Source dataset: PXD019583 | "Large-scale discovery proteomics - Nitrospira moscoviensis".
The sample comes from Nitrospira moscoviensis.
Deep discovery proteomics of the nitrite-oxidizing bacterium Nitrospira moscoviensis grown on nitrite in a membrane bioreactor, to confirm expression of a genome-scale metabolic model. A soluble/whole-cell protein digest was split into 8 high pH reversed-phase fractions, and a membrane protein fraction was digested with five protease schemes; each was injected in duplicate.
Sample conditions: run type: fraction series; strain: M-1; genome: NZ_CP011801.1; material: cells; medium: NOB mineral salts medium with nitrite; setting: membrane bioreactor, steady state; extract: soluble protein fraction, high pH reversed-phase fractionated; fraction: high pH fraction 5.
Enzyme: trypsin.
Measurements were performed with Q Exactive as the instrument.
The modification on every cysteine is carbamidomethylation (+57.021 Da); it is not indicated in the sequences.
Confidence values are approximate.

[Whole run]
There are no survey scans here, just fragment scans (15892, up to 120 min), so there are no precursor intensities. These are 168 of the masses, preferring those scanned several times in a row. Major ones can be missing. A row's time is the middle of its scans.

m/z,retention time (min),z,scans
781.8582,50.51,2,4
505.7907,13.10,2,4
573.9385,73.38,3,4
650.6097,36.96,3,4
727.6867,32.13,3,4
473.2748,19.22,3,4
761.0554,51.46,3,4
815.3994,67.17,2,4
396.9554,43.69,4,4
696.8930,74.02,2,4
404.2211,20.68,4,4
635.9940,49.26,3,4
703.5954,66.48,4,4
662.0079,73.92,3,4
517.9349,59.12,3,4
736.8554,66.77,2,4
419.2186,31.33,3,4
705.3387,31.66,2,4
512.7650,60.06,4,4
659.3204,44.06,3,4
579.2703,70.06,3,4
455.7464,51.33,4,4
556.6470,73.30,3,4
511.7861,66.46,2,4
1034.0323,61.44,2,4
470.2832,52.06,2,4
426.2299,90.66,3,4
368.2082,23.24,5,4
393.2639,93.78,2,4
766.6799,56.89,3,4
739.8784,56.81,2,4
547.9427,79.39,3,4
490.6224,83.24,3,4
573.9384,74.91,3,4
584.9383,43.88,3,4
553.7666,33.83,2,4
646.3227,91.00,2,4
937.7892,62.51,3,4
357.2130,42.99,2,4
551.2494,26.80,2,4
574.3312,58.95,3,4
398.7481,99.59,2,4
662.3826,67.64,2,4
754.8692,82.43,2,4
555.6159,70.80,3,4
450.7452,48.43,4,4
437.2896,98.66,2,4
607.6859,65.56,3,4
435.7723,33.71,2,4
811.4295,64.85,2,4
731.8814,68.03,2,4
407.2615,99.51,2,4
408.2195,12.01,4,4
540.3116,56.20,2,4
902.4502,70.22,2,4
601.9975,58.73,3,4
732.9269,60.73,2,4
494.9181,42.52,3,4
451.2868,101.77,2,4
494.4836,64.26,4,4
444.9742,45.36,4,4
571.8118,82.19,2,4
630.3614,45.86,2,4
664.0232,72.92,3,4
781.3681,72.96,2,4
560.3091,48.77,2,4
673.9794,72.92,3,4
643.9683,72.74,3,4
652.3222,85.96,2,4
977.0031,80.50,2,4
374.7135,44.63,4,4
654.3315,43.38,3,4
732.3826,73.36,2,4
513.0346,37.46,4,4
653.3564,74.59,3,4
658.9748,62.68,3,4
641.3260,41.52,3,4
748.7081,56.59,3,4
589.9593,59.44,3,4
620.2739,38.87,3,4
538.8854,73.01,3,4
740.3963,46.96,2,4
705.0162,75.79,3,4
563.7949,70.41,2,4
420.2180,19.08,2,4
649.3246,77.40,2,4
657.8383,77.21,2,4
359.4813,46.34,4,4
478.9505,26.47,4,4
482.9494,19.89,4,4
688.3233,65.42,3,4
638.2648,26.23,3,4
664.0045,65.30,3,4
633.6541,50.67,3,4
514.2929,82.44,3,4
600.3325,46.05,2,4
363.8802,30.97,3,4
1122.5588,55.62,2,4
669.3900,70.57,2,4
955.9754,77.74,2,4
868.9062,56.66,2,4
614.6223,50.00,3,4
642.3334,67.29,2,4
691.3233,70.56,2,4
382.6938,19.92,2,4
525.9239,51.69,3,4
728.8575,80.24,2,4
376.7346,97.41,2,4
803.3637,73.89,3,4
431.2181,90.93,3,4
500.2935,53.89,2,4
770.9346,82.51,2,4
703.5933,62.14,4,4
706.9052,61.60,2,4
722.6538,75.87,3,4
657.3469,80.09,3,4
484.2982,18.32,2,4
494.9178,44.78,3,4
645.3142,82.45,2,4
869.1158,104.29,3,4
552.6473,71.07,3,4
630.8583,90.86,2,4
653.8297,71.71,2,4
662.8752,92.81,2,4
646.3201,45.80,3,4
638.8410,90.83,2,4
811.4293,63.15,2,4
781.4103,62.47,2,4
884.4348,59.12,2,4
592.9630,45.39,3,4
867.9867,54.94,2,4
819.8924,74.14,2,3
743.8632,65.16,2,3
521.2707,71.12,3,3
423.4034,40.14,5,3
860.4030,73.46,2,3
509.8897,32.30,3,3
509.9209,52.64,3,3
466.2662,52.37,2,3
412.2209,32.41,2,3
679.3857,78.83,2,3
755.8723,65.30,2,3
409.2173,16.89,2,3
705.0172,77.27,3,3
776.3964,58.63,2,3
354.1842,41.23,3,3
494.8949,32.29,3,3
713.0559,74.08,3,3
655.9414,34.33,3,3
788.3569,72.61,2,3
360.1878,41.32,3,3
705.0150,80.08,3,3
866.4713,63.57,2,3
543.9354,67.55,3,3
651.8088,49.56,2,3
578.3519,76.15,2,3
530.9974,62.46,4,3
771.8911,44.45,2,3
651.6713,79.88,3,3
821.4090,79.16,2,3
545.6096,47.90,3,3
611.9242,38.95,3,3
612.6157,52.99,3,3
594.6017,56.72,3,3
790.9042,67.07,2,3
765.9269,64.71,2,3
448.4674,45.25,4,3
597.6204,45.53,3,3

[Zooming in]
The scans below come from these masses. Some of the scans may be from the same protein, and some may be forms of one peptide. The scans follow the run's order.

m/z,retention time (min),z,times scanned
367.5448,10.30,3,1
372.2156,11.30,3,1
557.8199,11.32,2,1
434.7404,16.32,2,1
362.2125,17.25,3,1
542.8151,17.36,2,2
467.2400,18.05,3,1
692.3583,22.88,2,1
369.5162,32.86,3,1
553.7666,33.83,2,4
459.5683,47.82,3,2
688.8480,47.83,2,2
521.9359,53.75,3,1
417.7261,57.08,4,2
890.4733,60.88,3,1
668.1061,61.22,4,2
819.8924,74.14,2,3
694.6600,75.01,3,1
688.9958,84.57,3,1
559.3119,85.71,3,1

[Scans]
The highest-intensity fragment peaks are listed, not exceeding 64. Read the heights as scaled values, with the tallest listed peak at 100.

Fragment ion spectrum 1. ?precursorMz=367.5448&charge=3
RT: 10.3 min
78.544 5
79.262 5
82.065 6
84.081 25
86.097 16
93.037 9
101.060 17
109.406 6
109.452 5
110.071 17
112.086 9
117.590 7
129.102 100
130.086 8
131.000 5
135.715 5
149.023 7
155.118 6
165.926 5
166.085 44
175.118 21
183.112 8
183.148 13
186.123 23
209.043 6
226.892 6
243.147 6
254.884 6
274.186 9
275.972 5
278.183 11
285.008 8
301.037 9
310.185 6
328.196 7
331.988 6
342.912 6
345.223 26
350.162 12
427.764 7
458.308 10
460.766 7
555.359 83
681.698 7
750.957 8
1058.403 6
Likeliest peptide: VM(ox)GGGKPIAVR
How sure: very strong
Peaks accounted for: 175.118 -> y1; 274.186 -> y2; 345.223 -> y3; 458.308 -> y4; 555.359 -> y5; 278.183 -> y5^2; 427.764 -> y9^2; 328.196 -> y3-17; 183.112 -> b2-64; 243.147 -> GGK internal; 84.081 -> imm. K-17; 86.097 -> imm. L/I; 112.086 -> imm. R-17

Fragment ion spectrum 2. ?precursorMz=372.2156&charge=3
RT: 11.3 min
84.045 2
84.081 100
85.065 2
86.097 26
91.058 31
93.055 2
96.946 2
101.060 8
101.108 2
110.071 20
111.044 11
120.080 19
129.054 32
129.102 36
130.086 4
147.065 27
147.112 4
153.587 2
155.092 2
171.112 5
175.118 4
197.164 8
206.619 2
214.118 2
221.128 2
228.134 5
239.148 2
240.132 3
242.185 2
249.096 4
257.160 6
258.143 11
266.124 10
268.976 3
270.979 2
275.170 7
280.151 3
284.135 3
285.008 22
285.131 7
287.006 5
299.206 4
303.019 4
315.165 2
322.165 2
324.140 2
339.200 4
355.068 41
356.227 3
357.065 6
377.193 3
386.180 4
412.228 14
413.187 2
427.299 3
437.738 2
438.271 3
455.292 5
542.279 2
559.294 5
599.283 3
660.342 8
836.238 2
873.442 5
Likeliest peptide: KLGGVTFHQK
How sure: very strong
Peaks accounted for: 147.112 -> y1; 275.170 -> y2; 412.228 -> y3; 206.619 -> y3^2; 559.294 -> y4; 280.151 -> y4^2; 660.342 -> y5; 242.185 -> b2; 299.206 -> b3; 356.227 -> b4; 455.292 -> b5; 129.102 -> y1-18; 130.086 -> y1-17; 257.160 -> y2-18; 258.143 -> y2-17; 322.165 -> y5-17^2; 339.200 -> b4-17; 438.271 -> b5-17; 101.108 -> a1; 427.299 -> a5; 214.118 -> GGV internal; 228.134 -> LGG internal; 315.165 -> GGVT internal; 386.180 -> TFH internal; 84.045 -> imm. Q-17; 84.081 -> imm. K-17; 86.097 -> imm. L/I; 110.071 -> imm. H; 120.080 -> imm. F

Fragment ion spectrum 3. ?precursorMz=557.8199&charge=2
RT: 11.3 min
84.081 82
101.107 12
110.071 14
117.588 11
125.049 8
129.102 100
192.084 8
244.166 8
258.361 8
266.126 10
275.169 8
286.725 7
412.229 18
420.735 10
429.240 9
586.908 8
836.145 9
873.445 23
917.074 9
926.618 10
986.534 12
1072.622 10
Likeliest peptide: KLGGVTFHQK
How sure: strong
Peaks accounted for: 275.169 -> y2; 412.229 -> y3; 873.445 -> y8; 986.534 -> y9; 420.735 -> b8^2; 129.102 -> y1-18; 101.107 -> a1; 84.081 -> imm. K-17; 110.071 -> imm. H

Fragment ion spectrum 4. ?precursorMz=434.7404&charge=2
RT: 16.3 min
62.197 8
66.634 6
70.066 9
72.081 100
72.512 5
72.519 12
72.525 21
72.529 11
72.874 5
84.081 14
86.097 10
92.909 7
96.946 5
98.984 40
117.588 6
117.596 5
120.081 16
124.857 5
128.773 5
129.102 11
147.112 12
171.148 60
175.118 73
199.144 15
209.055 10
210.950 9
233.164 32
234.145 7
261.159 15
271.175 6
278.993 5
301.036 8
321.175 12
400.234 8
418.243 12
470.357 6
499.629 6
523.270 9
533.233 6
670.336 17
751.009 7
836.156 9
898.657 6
Likeliest peptide: VVFTTSSK
How sure: very strong
Peaks accounted for: 147.112 -> y1; 234.145 -> y2; 321.175 -> y3; 523.270 -> y5; 670.336 -> y6; 199.144 -> b2; 129.102 -> y1-18; 171.148 -> a2; 72.081 -> imm. V; 84.081 -> imm. K-17; 120.081 -> imm. F

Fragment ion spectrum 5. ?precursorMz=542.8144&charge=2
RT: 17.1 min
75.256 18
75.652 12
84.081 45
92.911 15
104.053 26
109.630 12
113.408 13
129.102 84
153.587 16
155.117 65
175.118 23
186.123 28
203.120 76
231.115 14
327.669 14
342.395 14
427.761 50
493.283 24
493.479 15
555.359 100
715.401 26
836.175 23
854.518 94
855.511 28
Against scan 1, the neutral mass is about 16.00 Da lighter. Shared peaks include scan 1's y1, y5 and y9^2.
Likeliest peptide: VMGGGKPIAVR
How sure: strong
Peaks accounted for: 175.118 -> y1; 555.359 -> y5; 854.518 -> y9; 427.761 -> y9^2; 493.283 -> y10^2; 231.115 -> b2; 203.120 -> a2; 186.123 -> GK internal; 84.081 -> imm. K-17; 104.053 -> imm. M

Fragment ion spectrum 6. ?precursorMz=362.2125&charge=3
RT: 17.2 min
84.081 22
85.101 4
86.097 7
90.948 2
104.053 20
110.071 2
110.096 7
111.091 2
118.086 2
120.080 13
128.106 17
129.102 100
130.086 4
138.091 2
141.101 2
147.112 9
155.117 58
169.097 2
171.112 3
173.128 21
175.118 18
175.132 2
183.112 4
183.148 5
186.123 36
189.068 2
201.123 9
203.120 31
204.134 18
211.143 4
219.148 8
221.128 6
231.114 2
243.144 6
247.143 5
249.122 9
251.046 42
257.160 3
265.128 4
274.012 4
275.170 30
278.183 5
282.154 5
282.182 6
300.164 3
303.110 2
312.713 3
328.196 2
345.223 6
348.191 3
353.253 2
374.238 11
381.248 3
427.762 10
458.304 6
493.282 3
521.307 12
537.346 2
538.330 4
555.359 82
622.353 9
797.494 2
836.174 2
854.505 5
The same neutral mass as scan 5, at another charge and at about the same time. Recurring here: scan 5's b2, y1, y5, y9^2 and y10^2.
Likeliest peptide: VMGGGKPIAVR
How sure: very strong
Peaks accounted for: 175.118 -> y1; 345.223 -> y3; 458.304 -> y4; 555.359 -> y5; 278.183 -> y5^2; 797.494 -> y8; 427.762 -> y9^2; 493.282 -> y10^2; 231.114 -> b2; 257.160 -> y2-17; 328.196 -> y3-17; 538.330 -> y5-17; 203.120 -> a2; 243.144 -> GGK internal; 282.182 -> PIA internal; 300.164 -> GGGK internal; 303.110 -> MGGG internal; 381.248 -> PIAV internal; 84.081 -> imm. K-17; 86.097 -> imm. L/I; 104.053 -> imm. M

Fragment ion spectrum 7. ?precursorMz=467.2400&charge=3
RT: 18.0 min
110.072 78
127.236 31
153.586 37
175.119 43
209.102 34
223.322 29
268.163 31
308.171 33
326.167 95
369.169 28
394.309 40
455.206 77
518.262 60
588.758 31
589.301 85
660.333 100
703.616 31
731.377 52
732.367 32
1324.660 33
Likeliest peptide: HAVM(ox)LTAAASQQR
How sure: very strong
Peaks accounted for: 175.119 -> y1; 518.262 -> y4; 589.301 -> y5; 660.333 -> y6; 731.377 -> y7; 209.102 -> b2; 308.171 -> b3; 455.206 -> b4; 326.167 -> b6-18^2; 110.072 -> imm. H

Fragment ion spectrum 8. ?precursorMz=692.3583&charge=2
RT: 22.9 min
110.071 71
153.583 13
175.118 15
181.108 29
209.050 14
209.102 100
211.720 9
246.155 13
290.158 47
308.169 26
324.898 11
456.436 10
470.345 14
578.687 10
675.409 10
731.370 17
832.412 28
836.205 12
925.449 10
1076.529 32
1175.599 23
Compared with scan 7, this peptide measures about 16.00 Da lighter. The peaks in common include that scan's b2, b3, y1 and y7.
Likeliest peptide: HAVMLTAAASQQR
How sure: strong
Peaks accounted for: 175.118 -> y1; 731.370 -> y7; 832.412 -> y8; 1076.529 -> y10; 1175.599 -> y11; 209.102 -> b2; 308.169 -> b3; 290.158 -> b3-18; 181.108 -> a2; 110.071 -> imm. H

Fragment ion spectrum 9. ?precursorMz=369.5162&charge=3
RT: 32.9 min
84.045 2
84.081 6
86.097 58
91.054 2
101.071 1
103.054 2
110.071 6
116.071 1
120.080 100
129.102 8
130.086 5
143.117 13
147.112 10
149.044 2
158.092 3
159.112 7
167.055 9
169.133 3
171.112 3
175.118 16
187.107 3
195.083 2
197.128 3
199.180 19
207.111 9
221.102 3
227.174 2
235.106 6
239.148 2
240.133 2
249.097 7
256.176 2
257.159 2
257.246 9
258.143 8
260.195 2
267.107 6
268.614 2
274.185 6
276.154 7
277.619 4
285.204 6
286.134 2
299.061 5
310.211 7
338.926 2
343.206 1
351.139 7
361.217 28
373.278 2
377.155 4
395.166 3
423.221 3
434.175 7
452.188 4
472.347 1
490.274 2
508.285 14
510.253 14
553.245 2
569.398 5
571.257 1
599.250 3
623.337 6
Likeliest peptide: EHQGFFSVR
How sure: very strong
Peaks accounted for: 175.118 -> y1; 274.185 -> y2; 361.217 -> y3; 508.285 -> y4; 267.107 -> b2; 395.166 -> b3; 452.188 -> b4; 599.250 -> b5; 158.092 -> y1-17; 256.176 -> y2-18; 257.159 -> y2-17; 343.206 -> y3-18; 490.274 -> y4-18; 249.097 -> b2-18; 377.155 -> b3-18; 434.175 -> b4-18; 571.257 -> a5; 159.112 -> SV-28 internal; 187.107 -> SV internal; 207.111 -> FS-28 internal; 235.106 -> FS internal; 84.045 -> imm. E-18; 101.071 -> imm. Q; 110.071 -> imm. H; 120.080 -> imm. F

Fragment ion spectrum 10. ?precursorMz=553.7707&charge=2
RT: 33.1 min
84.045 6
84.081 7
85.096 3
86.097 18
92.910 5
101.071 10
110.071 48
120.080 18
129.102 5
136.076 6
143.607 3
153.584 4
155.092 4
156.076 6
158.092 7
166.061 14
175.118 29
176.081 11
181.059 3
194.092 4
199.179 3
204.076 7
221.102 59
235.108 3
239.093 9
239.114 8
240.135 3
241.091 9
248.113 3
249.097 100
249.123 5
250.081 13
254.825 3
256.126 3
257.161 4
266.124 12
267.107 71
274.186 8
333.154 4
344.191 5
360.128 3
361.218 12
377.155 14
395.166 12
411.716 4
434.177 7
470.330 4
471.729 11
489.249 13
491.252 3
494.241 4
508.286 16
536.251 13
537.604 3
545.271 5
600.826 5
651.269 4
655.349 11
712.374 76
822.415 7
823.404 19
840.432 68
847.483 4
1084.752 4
The same neutral mass as scan 9, at another charge and at about the same time. Recurring here: that scan's b2, b3, y1, y2, y3 and y4.
Likeliest peptide: EHQGFFSVR
How sure: very strong
Peaks accounted for: 175.118 -> y1; 274.186 -> y2; 361.218 -> y3; 508.286 -> y4; 655.349 -> y5; 712.374 -> y6; 840.432 -> y7; 489.249 -> y8^2; 267.107 -> b2; 395.166 -> b3; 158.092 -> y1-17; 257.161 -> y2-17; 344.191 -> y3-17; 822.415 -> y7-18; 823.404 -> y7-17; 411.716 -> y7-18^2; 249.097 -> b2-18; 377.155 -> b3-18; 434.177 -> b4-18; 239.114 -> a2; 235.108 -> FS internal; 266.124 -> HQ internal; 333.154 -> QGF internal; 84.045 -> imm. E-18; 101.071 -> imm. Q; 110.071 -> imm. H; 120.080 -> imm. F

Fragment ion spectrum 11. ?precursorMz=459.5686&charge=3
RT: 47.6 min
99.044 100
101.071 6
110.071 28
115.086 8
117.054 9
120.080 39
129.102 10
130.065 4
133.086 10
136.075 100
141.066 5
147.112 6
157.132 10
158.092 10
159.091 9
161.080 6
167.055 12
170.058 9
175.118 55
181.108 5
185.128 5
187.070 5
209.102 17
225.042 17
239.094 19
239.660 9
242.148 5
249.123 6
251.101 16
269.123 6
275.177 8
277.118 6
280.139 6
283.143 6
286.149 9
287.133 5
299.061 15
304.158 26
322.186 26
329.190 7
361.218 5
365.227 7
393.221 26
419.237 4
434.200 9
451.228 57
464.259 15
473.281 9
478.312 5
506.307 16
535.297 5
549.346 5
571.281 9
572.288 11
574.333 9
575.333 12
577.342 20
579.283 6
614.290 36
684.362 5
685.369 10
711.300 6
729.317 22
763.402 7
Likeliest peptide: LAHALAADYFER
How sure: very strong
Peaks accounted for: 175.118 -> y1; 304.158 -> y2; 451.228 -> y3; 614.290 -> y4; 729.317 -> y5; 185.128 -> b2; 322.186 -> b3; 393.221 -> b4; 506.307 -> b5; 577.342 -> b6; 763.402 -> b8; 158.092 -> y1-17; 286.149 -> y2-18; 287.133 -> y2-17; 434.200 -> y3-17; 711.300 -> y5-18; 157.132 -> a2; 365.227 -> a4; 478.312 -> a5; 549.346 -> a6; 181.108 -> AH-28 internal; 187.070 -> AD internal; 209.102 -> AH internal; 249.123 -> FE-28 internal; 277.118 -> FE internal; 280.139 -> AHA internal; 110.071 -> imm. H; 120.080 -> imm. F; 136.075 -> imm. Y

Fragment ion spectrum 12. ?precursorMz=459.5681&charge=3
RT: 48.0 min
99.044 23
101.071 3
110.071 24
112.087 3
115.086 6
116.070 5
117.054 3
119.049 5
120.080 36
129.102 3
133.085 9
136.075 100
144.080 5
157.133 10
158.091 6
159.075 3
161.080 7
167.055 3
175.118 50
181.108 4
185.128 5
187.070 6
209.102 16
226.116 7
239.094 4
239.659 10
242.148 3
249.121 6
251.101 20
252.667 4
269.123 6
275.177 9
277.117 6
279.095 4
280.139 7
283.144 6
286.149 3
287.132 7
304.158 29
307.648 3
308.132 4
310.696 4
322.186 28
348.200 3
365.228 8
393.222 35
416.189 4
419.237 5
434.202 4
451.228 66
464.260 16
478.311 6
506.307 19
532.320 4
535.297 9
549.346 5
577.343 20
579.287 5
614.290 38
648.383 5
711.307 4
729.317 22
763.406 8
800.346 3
Same precursor as scan 11 and at about the same time. Recurring here: scan 11's b5, b6, b8, y1, y2, y3, y4 and y5.
Likeliest peptide: LAHALAADYFER
How sure: very strong
Peaks accounted for: 175.118 -> y1; 304.158 -> y2; 451.228 -> y3; 226.116 -> y3^2; 614.290 -> y4; 307.648 -> y4^2; 729.317 -> y5; 800.346 -> y6; 185.128 -> b2; 322.186 -> b3; 393.222 -> b4; 506.307 -> b5; 577.343 -> b6; 648.383 -> b7; 763.406 -> b8; 158.091 -> y1-17; 286.149 -> y2-18; 287.132 -> y2-17; 434.202 -> y3-17; 711.307 -> y5-18; 157.133 -> a2; 365.228 -> a4; 478.311 -> a5; 549.346 -> a6; 159.075 -> AD-28 internal; 181.108 -> AH-28 internal; 187.070 -> AD internal; 209.102 -> AH internal; 249.121 -> FE-28 internal; 251.101 -> DY-28 internal; 277.117 -> FE internal; 279.095 -> DY internal; 280.139 -> AHA internal; 110.071 -> imm. H; 112.087 -> imm. R-17; 120.080 -> imm. F; 136.075 -> imm. Y

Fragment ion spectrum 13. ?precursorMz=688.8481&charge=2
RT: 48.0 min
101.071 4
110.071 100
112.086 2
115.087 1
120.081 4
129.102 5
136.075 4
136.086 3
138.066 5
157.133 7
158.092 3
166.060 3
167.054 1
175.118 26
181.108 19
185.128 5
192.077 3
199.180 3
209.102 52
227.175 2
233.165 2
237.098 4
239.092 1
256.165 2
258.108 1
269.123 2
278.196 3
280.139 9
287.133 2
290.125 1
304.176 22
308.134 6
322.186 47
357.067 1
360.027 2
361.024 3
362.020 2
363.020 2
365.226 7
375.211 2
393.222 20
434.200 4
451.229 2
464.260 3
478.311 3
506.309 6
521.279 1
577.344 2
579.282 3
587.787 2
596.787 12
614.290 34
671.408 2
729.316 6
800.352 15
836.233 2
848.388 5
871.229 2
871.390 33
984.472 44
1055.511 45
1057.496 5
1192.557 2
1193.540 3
Same neutral mass as scan 12, in a different charge state and at about the same time. Recurring here: that scan's b4, b5, b6, y1, y3, y4, y5 and y6.
Likeliest peptide: LAHALAADYFER
How sure: very strong
Peaks accounted for: 175.118 -> y1; 451.229 -> y3; 614.290 -> y4; 729.316 -> y5; 800.352 -> y6; 871.390 -> y7; 984.472 -> y8; 1055.511 -> y9; 596.787 -> y10^2; 185.128 -> b2; 322.186 -> b3; 393.222 -> b4; 506.309 -> b5; 577.344 -> b6; 158.092 -> y1-17; 287.133 -> y2-17; 434.200 -> y3-17; 587.787 -> y10-18^2; 304.176 -> b3-18; 375.211 -> b4-18; 157.133 -> a2; 365.226 -> a4; 478.311 -> a5; 181.108 -> AH-28 internal; 209.102 -> AH internal; 256.165 -> ALA internal; 258.108 -> AAD internal; 280.139 -> AHA internal; 110.071 -> imm. H; 112.086 -> imm. R-17; 120.081 -> imm. F; 136.075 -> imm. Y

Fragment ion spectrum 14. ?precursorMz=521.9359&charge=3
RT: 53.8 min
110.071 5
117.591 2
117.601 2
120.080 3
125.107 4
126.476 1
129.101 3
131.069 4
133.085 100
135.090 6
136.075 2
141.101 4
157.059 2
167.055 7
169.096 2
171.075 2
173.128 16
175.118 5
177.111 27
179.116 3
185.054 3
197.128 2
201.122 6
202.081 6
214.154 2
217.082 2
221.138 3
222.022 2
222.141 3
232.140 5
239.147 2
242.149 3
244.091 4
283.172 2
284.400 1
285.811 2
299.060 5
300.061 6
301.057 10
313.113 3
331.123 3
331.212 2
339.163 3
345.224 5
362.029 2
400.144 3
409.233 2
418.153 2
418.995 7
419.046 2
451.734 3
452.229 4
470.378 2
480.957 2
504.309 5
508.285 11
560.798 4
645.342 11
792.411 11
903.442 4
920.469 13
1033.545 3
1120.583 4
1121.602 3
Likeliest peptide: LSNESIQFHYLGR
How sure: strong
Peaks accounted for: 175.118 -> y1; 232.140 -> y2; 345.224 -> y3; 508.285 -> y4; 645.342 -> y5; 792.411 -> y6; 920.469 -> y7; 1033.545 -> y8; 1120.583 -> y9; 560.798 -> y9^2; 201.122 -> b2; 903.442 -> y7-17; 452.229 -> y7-17^2; 173.128 -> a2; 313.113 -> SNE-18 internal; 331.123 -> SNE internal; 418.153 -> SNES internal; 110.071 -> imm. H; 120.080 -> imm. F; 136.075 -> imm. Y

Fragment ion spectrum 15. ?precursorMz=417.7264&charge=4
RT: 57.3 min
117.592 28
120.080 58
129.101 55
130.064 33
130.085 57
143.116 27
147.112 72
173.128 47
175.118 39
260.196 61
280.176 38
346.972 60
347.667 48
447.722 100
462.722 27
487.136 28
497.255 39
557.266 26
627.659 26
Likeliest peptide: TVHGLRDDVMNAVLK
How sure: strong
Peaks accounted for: 147.112 -> y1; 260.196 -> y2; 447.722 -> b8^2; 497.255 -> b9^2; 129.101 -> y1-18; 130.085 -> y1-17; 173.128 -> a2

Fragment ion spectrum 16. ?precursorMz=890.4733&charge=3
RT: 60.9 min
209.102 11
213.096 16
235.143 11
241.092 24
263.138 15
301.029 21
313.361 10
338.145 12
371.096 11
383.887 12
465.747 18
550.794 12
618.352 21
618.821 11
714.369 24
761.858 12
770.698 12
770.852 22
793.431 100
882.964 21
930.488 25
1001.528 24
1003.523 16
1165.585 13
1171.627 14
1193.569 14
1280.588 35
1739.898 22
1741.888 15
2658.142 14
Likeliest peptide: YVLVDREQPVLDAAVAHPELAAHR
How sure: strong
Peaks accounted for: 793.431 -> y7; 930.488 -> y8; 465.747 -> y8^2; 1001.528 -> y9; 1171.627 -> y11; 263.138 -> b2; 1003.523 -> b8; 550.794 -> b9^2; 714.369 -> b12^2; 1739.898 -> b16; 235.143 -> a2; 209.102 -> AH internal

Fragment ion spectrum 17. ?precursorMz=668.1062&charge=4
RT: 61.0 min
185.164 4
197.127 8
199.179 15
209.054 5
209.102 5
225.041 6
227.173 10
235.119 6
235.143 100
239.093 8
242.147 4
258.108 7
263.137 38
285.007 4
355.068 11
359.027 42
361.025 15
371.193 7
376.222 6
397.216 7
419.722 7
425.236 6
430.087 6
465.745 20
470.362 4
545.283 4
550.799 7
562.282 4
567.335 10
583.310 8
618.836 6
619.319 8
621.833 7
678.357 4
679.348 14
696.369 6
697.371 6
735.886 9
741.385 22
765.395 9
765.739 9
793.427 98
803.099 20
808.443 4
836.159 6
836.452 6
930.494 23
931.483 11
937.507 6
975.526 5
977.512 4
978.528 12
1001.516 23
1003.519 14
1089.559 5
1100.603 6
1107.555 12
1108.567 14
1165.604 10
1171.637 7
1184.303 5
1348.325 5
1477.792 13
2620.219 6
The same neutral mass as scan 16, in a different charge state and at about the same time. Shared peaks include scan 16's b2, b8, b9^2, y7, y8, y8^2, y9 and y11.
Likeliest peptide: YVLVDREQPVLDAAVAHPELAAHR
How sure: very strong
Peaks accounted for: 567.335 -> y5; 696.369 -> y6; 793.427 -> y7; 397.216 -> y7^2; 930.494 -> y8; 465.745 -> y8^2; 1001.516 -> y9; 1100.603 -> y10; 1171.637 -> y11; 621.833 -> y12^2; 679.348 -> y13^2; 735.886 -> y14^2; 765.395 -> y21^3; 803.099 -> y22^3; 263.137 -> b2; 376.222 -> b3; 1003.519 -> b8; 550.799 -> b9^2; 1108.567 -> b20^2; 678.357 -> y6-18; 1089.559 -> y20-17^2; 741.385 -> b13-17^2; 978.528 -> b18-18^2; 235.143 -> a2; 975.526 -> a8; 197.127 -> PV internal; 209.102 -> AH internal; 235.119 -> HP internal; 242.147 -> AAV internal; 258.108 -> EQ internal; 371.193 -> LDAA internal; 425.236 -> PVLD internal; 619.319 -> PELAAH internal

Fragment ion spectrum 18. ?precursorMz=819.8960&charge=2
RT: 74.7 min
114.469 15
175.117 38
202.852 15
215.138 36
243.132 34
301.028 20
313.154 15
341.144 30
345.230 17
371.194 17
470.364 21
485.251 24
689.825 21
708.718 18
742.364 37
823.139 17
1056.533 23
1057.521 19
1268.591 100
Likeliest peptide: IEQPDQSVAWFYR
How sure: very strong
Peaks accounted for: 175.117 -> y1; 485.251 -> y3; 742.364 -> y5; 1056.533 -> y8; 1268.591 -> y10; 243.132 -> b2; 371.194 -> b3; 689.825 -> y11-18^2; 215.138 -> a2; 341.144 -> QPD internal

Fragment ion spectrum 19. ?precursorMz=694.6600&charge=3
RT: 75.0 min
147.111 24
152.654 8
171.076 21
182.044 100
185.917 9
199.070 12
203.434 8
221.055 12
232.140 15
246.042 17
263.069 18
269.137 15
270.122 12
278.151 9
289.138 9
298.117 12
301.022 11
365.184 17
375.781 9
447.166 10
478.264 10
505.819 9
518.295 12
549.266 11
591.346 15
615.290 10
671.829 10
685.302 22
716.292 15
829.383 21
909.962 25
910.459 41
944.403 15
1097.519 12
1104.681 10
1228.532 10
Likeliest peptide: DM(ox)PAEERETLNGMLLSMK via the M+1 peak
How sure: strong
Peaks accounted for: 147.111 -> y1; 278.151 -> y2; 365.184 -> y3; 478.264 -> y4; 591.346 -> y5; 909.962 -> y16^2; 263.069 -> b2; 199.070 -> b2-64; 910.459 -> y16^2 13C

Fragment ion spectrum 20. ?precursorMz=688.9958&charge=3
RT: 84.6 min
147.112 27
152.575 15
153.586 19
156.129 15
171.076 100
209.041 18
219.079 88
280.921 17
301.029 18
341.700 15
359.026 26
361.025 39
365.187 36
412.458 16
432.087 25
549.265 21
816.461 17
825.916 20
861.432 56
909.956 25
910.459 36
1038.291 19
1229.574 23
Likeliest peptide: DMPAEERETLNGMLLSMK
How sure: strong
Peaks accounted for: 147.112 -> y1; 365.187 -> y3; 825.916 -> y14^2; 861.432 -> y15^2; 909.956 -> y16^2; 219.079 -> a2; 910.459 -> y16^2 13C

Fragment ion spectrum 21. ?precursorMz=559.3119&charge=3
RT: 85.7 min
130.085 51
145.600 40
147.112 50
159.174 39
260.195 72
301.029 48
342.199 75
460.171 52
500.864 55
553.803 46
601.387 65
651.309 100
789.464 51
Likeliest peptide: ALDHDVPDLVLLDLK
How sure: strong
Peaks accounted for: 147.112 -> y1; 260.195 -> y2; 601.387 -> y5; 651.309 -> b6; 130.085 -> y1-17; 342.199 -> LLD internal

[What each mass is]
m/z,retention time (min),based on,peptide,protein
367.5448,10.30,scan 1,VM(ox)GGGKPIAVR,glyS
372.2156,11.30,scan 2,KLGGVTFHQK,glyS
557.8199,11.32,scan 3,KLGGVTFHQK,glyS
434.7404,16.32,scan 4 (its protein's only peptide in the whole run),VVFTTSSK,Uncharacterized protein (A0A0K2GHT8) (rests on one peptide)
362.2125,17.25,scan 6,VMGGGKPIAVR,glyS
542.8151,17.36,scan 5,VMGGGKPIAVR,glyS
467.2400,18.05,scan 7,HAVM(ox)LTAAASQQR,"Putative ATPase, AAA family (A0A0K2G8G9)"
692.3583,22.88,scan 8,HAVMLTAAASQQR,"Putative ATPase, AAA family (A0A0K2G8G9)"
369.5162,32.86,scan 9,EHQGFFSVR,glyS
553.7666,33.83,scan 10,EHQGFFSVR,glyS
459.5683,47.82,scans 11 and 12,LAHALAADYFER,Uncharacterized protein (A0A0K2GIL4)
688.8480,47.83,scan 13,LAHALAADYFER,Uncharacterized protein (A0A0K2GIL4)
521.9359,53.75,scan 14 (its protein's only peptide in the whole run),LSNESIQFHYLGR,Putative SAM-dependent methyltransferase (A0A0K2GGA7) (rests on one peptide)
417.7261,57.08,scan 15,TVHGLRDDVMNAVLK,glyS
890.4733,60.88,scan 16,YVLVDREQPVLDAAVAHPELAAHR,Uncharacterized protein (A0A0K2GIL4)
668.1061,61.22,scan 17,YVLVDREQPVLDAAVAHPELAAHR,Uncharacterized protein (A0A0K2GIL4)
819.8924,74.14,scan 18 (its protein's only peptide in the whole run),IEQPDQSVAWFYR,Sigma subunit DNA-directed RNA polymerase (A0A0K2GBK0) (rests on one peptide)
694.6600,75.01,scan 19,DM(ox)PAEERETLNGMLLSMK via the M+1 peak,Uncharacterized protein (A0A0K2GIL4)
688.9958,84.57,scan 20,DMPAEERETLNGMLLSMK,Uncharacterized protein (A0A0K2GIL4)
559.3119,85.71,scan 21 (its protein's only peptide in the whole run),ALDHDVPDLVLLDLK,atoC (rests on one peptide)

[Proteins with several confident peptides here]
- Scans 1, 2, 3, 5, 6, 9, 10 and 15: 4 peptides of Glycine--tRNA ligase beta subunit (glyS, A0A0K2GG37). These scans cover residues 221-231, 313-321, 379-388 and 579-593 of its 736 residues.
- Scans 11, 12, 13, 16, 17, 19 and 20: 3 peptides of Uncharacterized protein (NITMOv2_4428, A0A0K2GIL4). These scans cover residues 51-62, 127-150 and 415-432 of its 486 residues.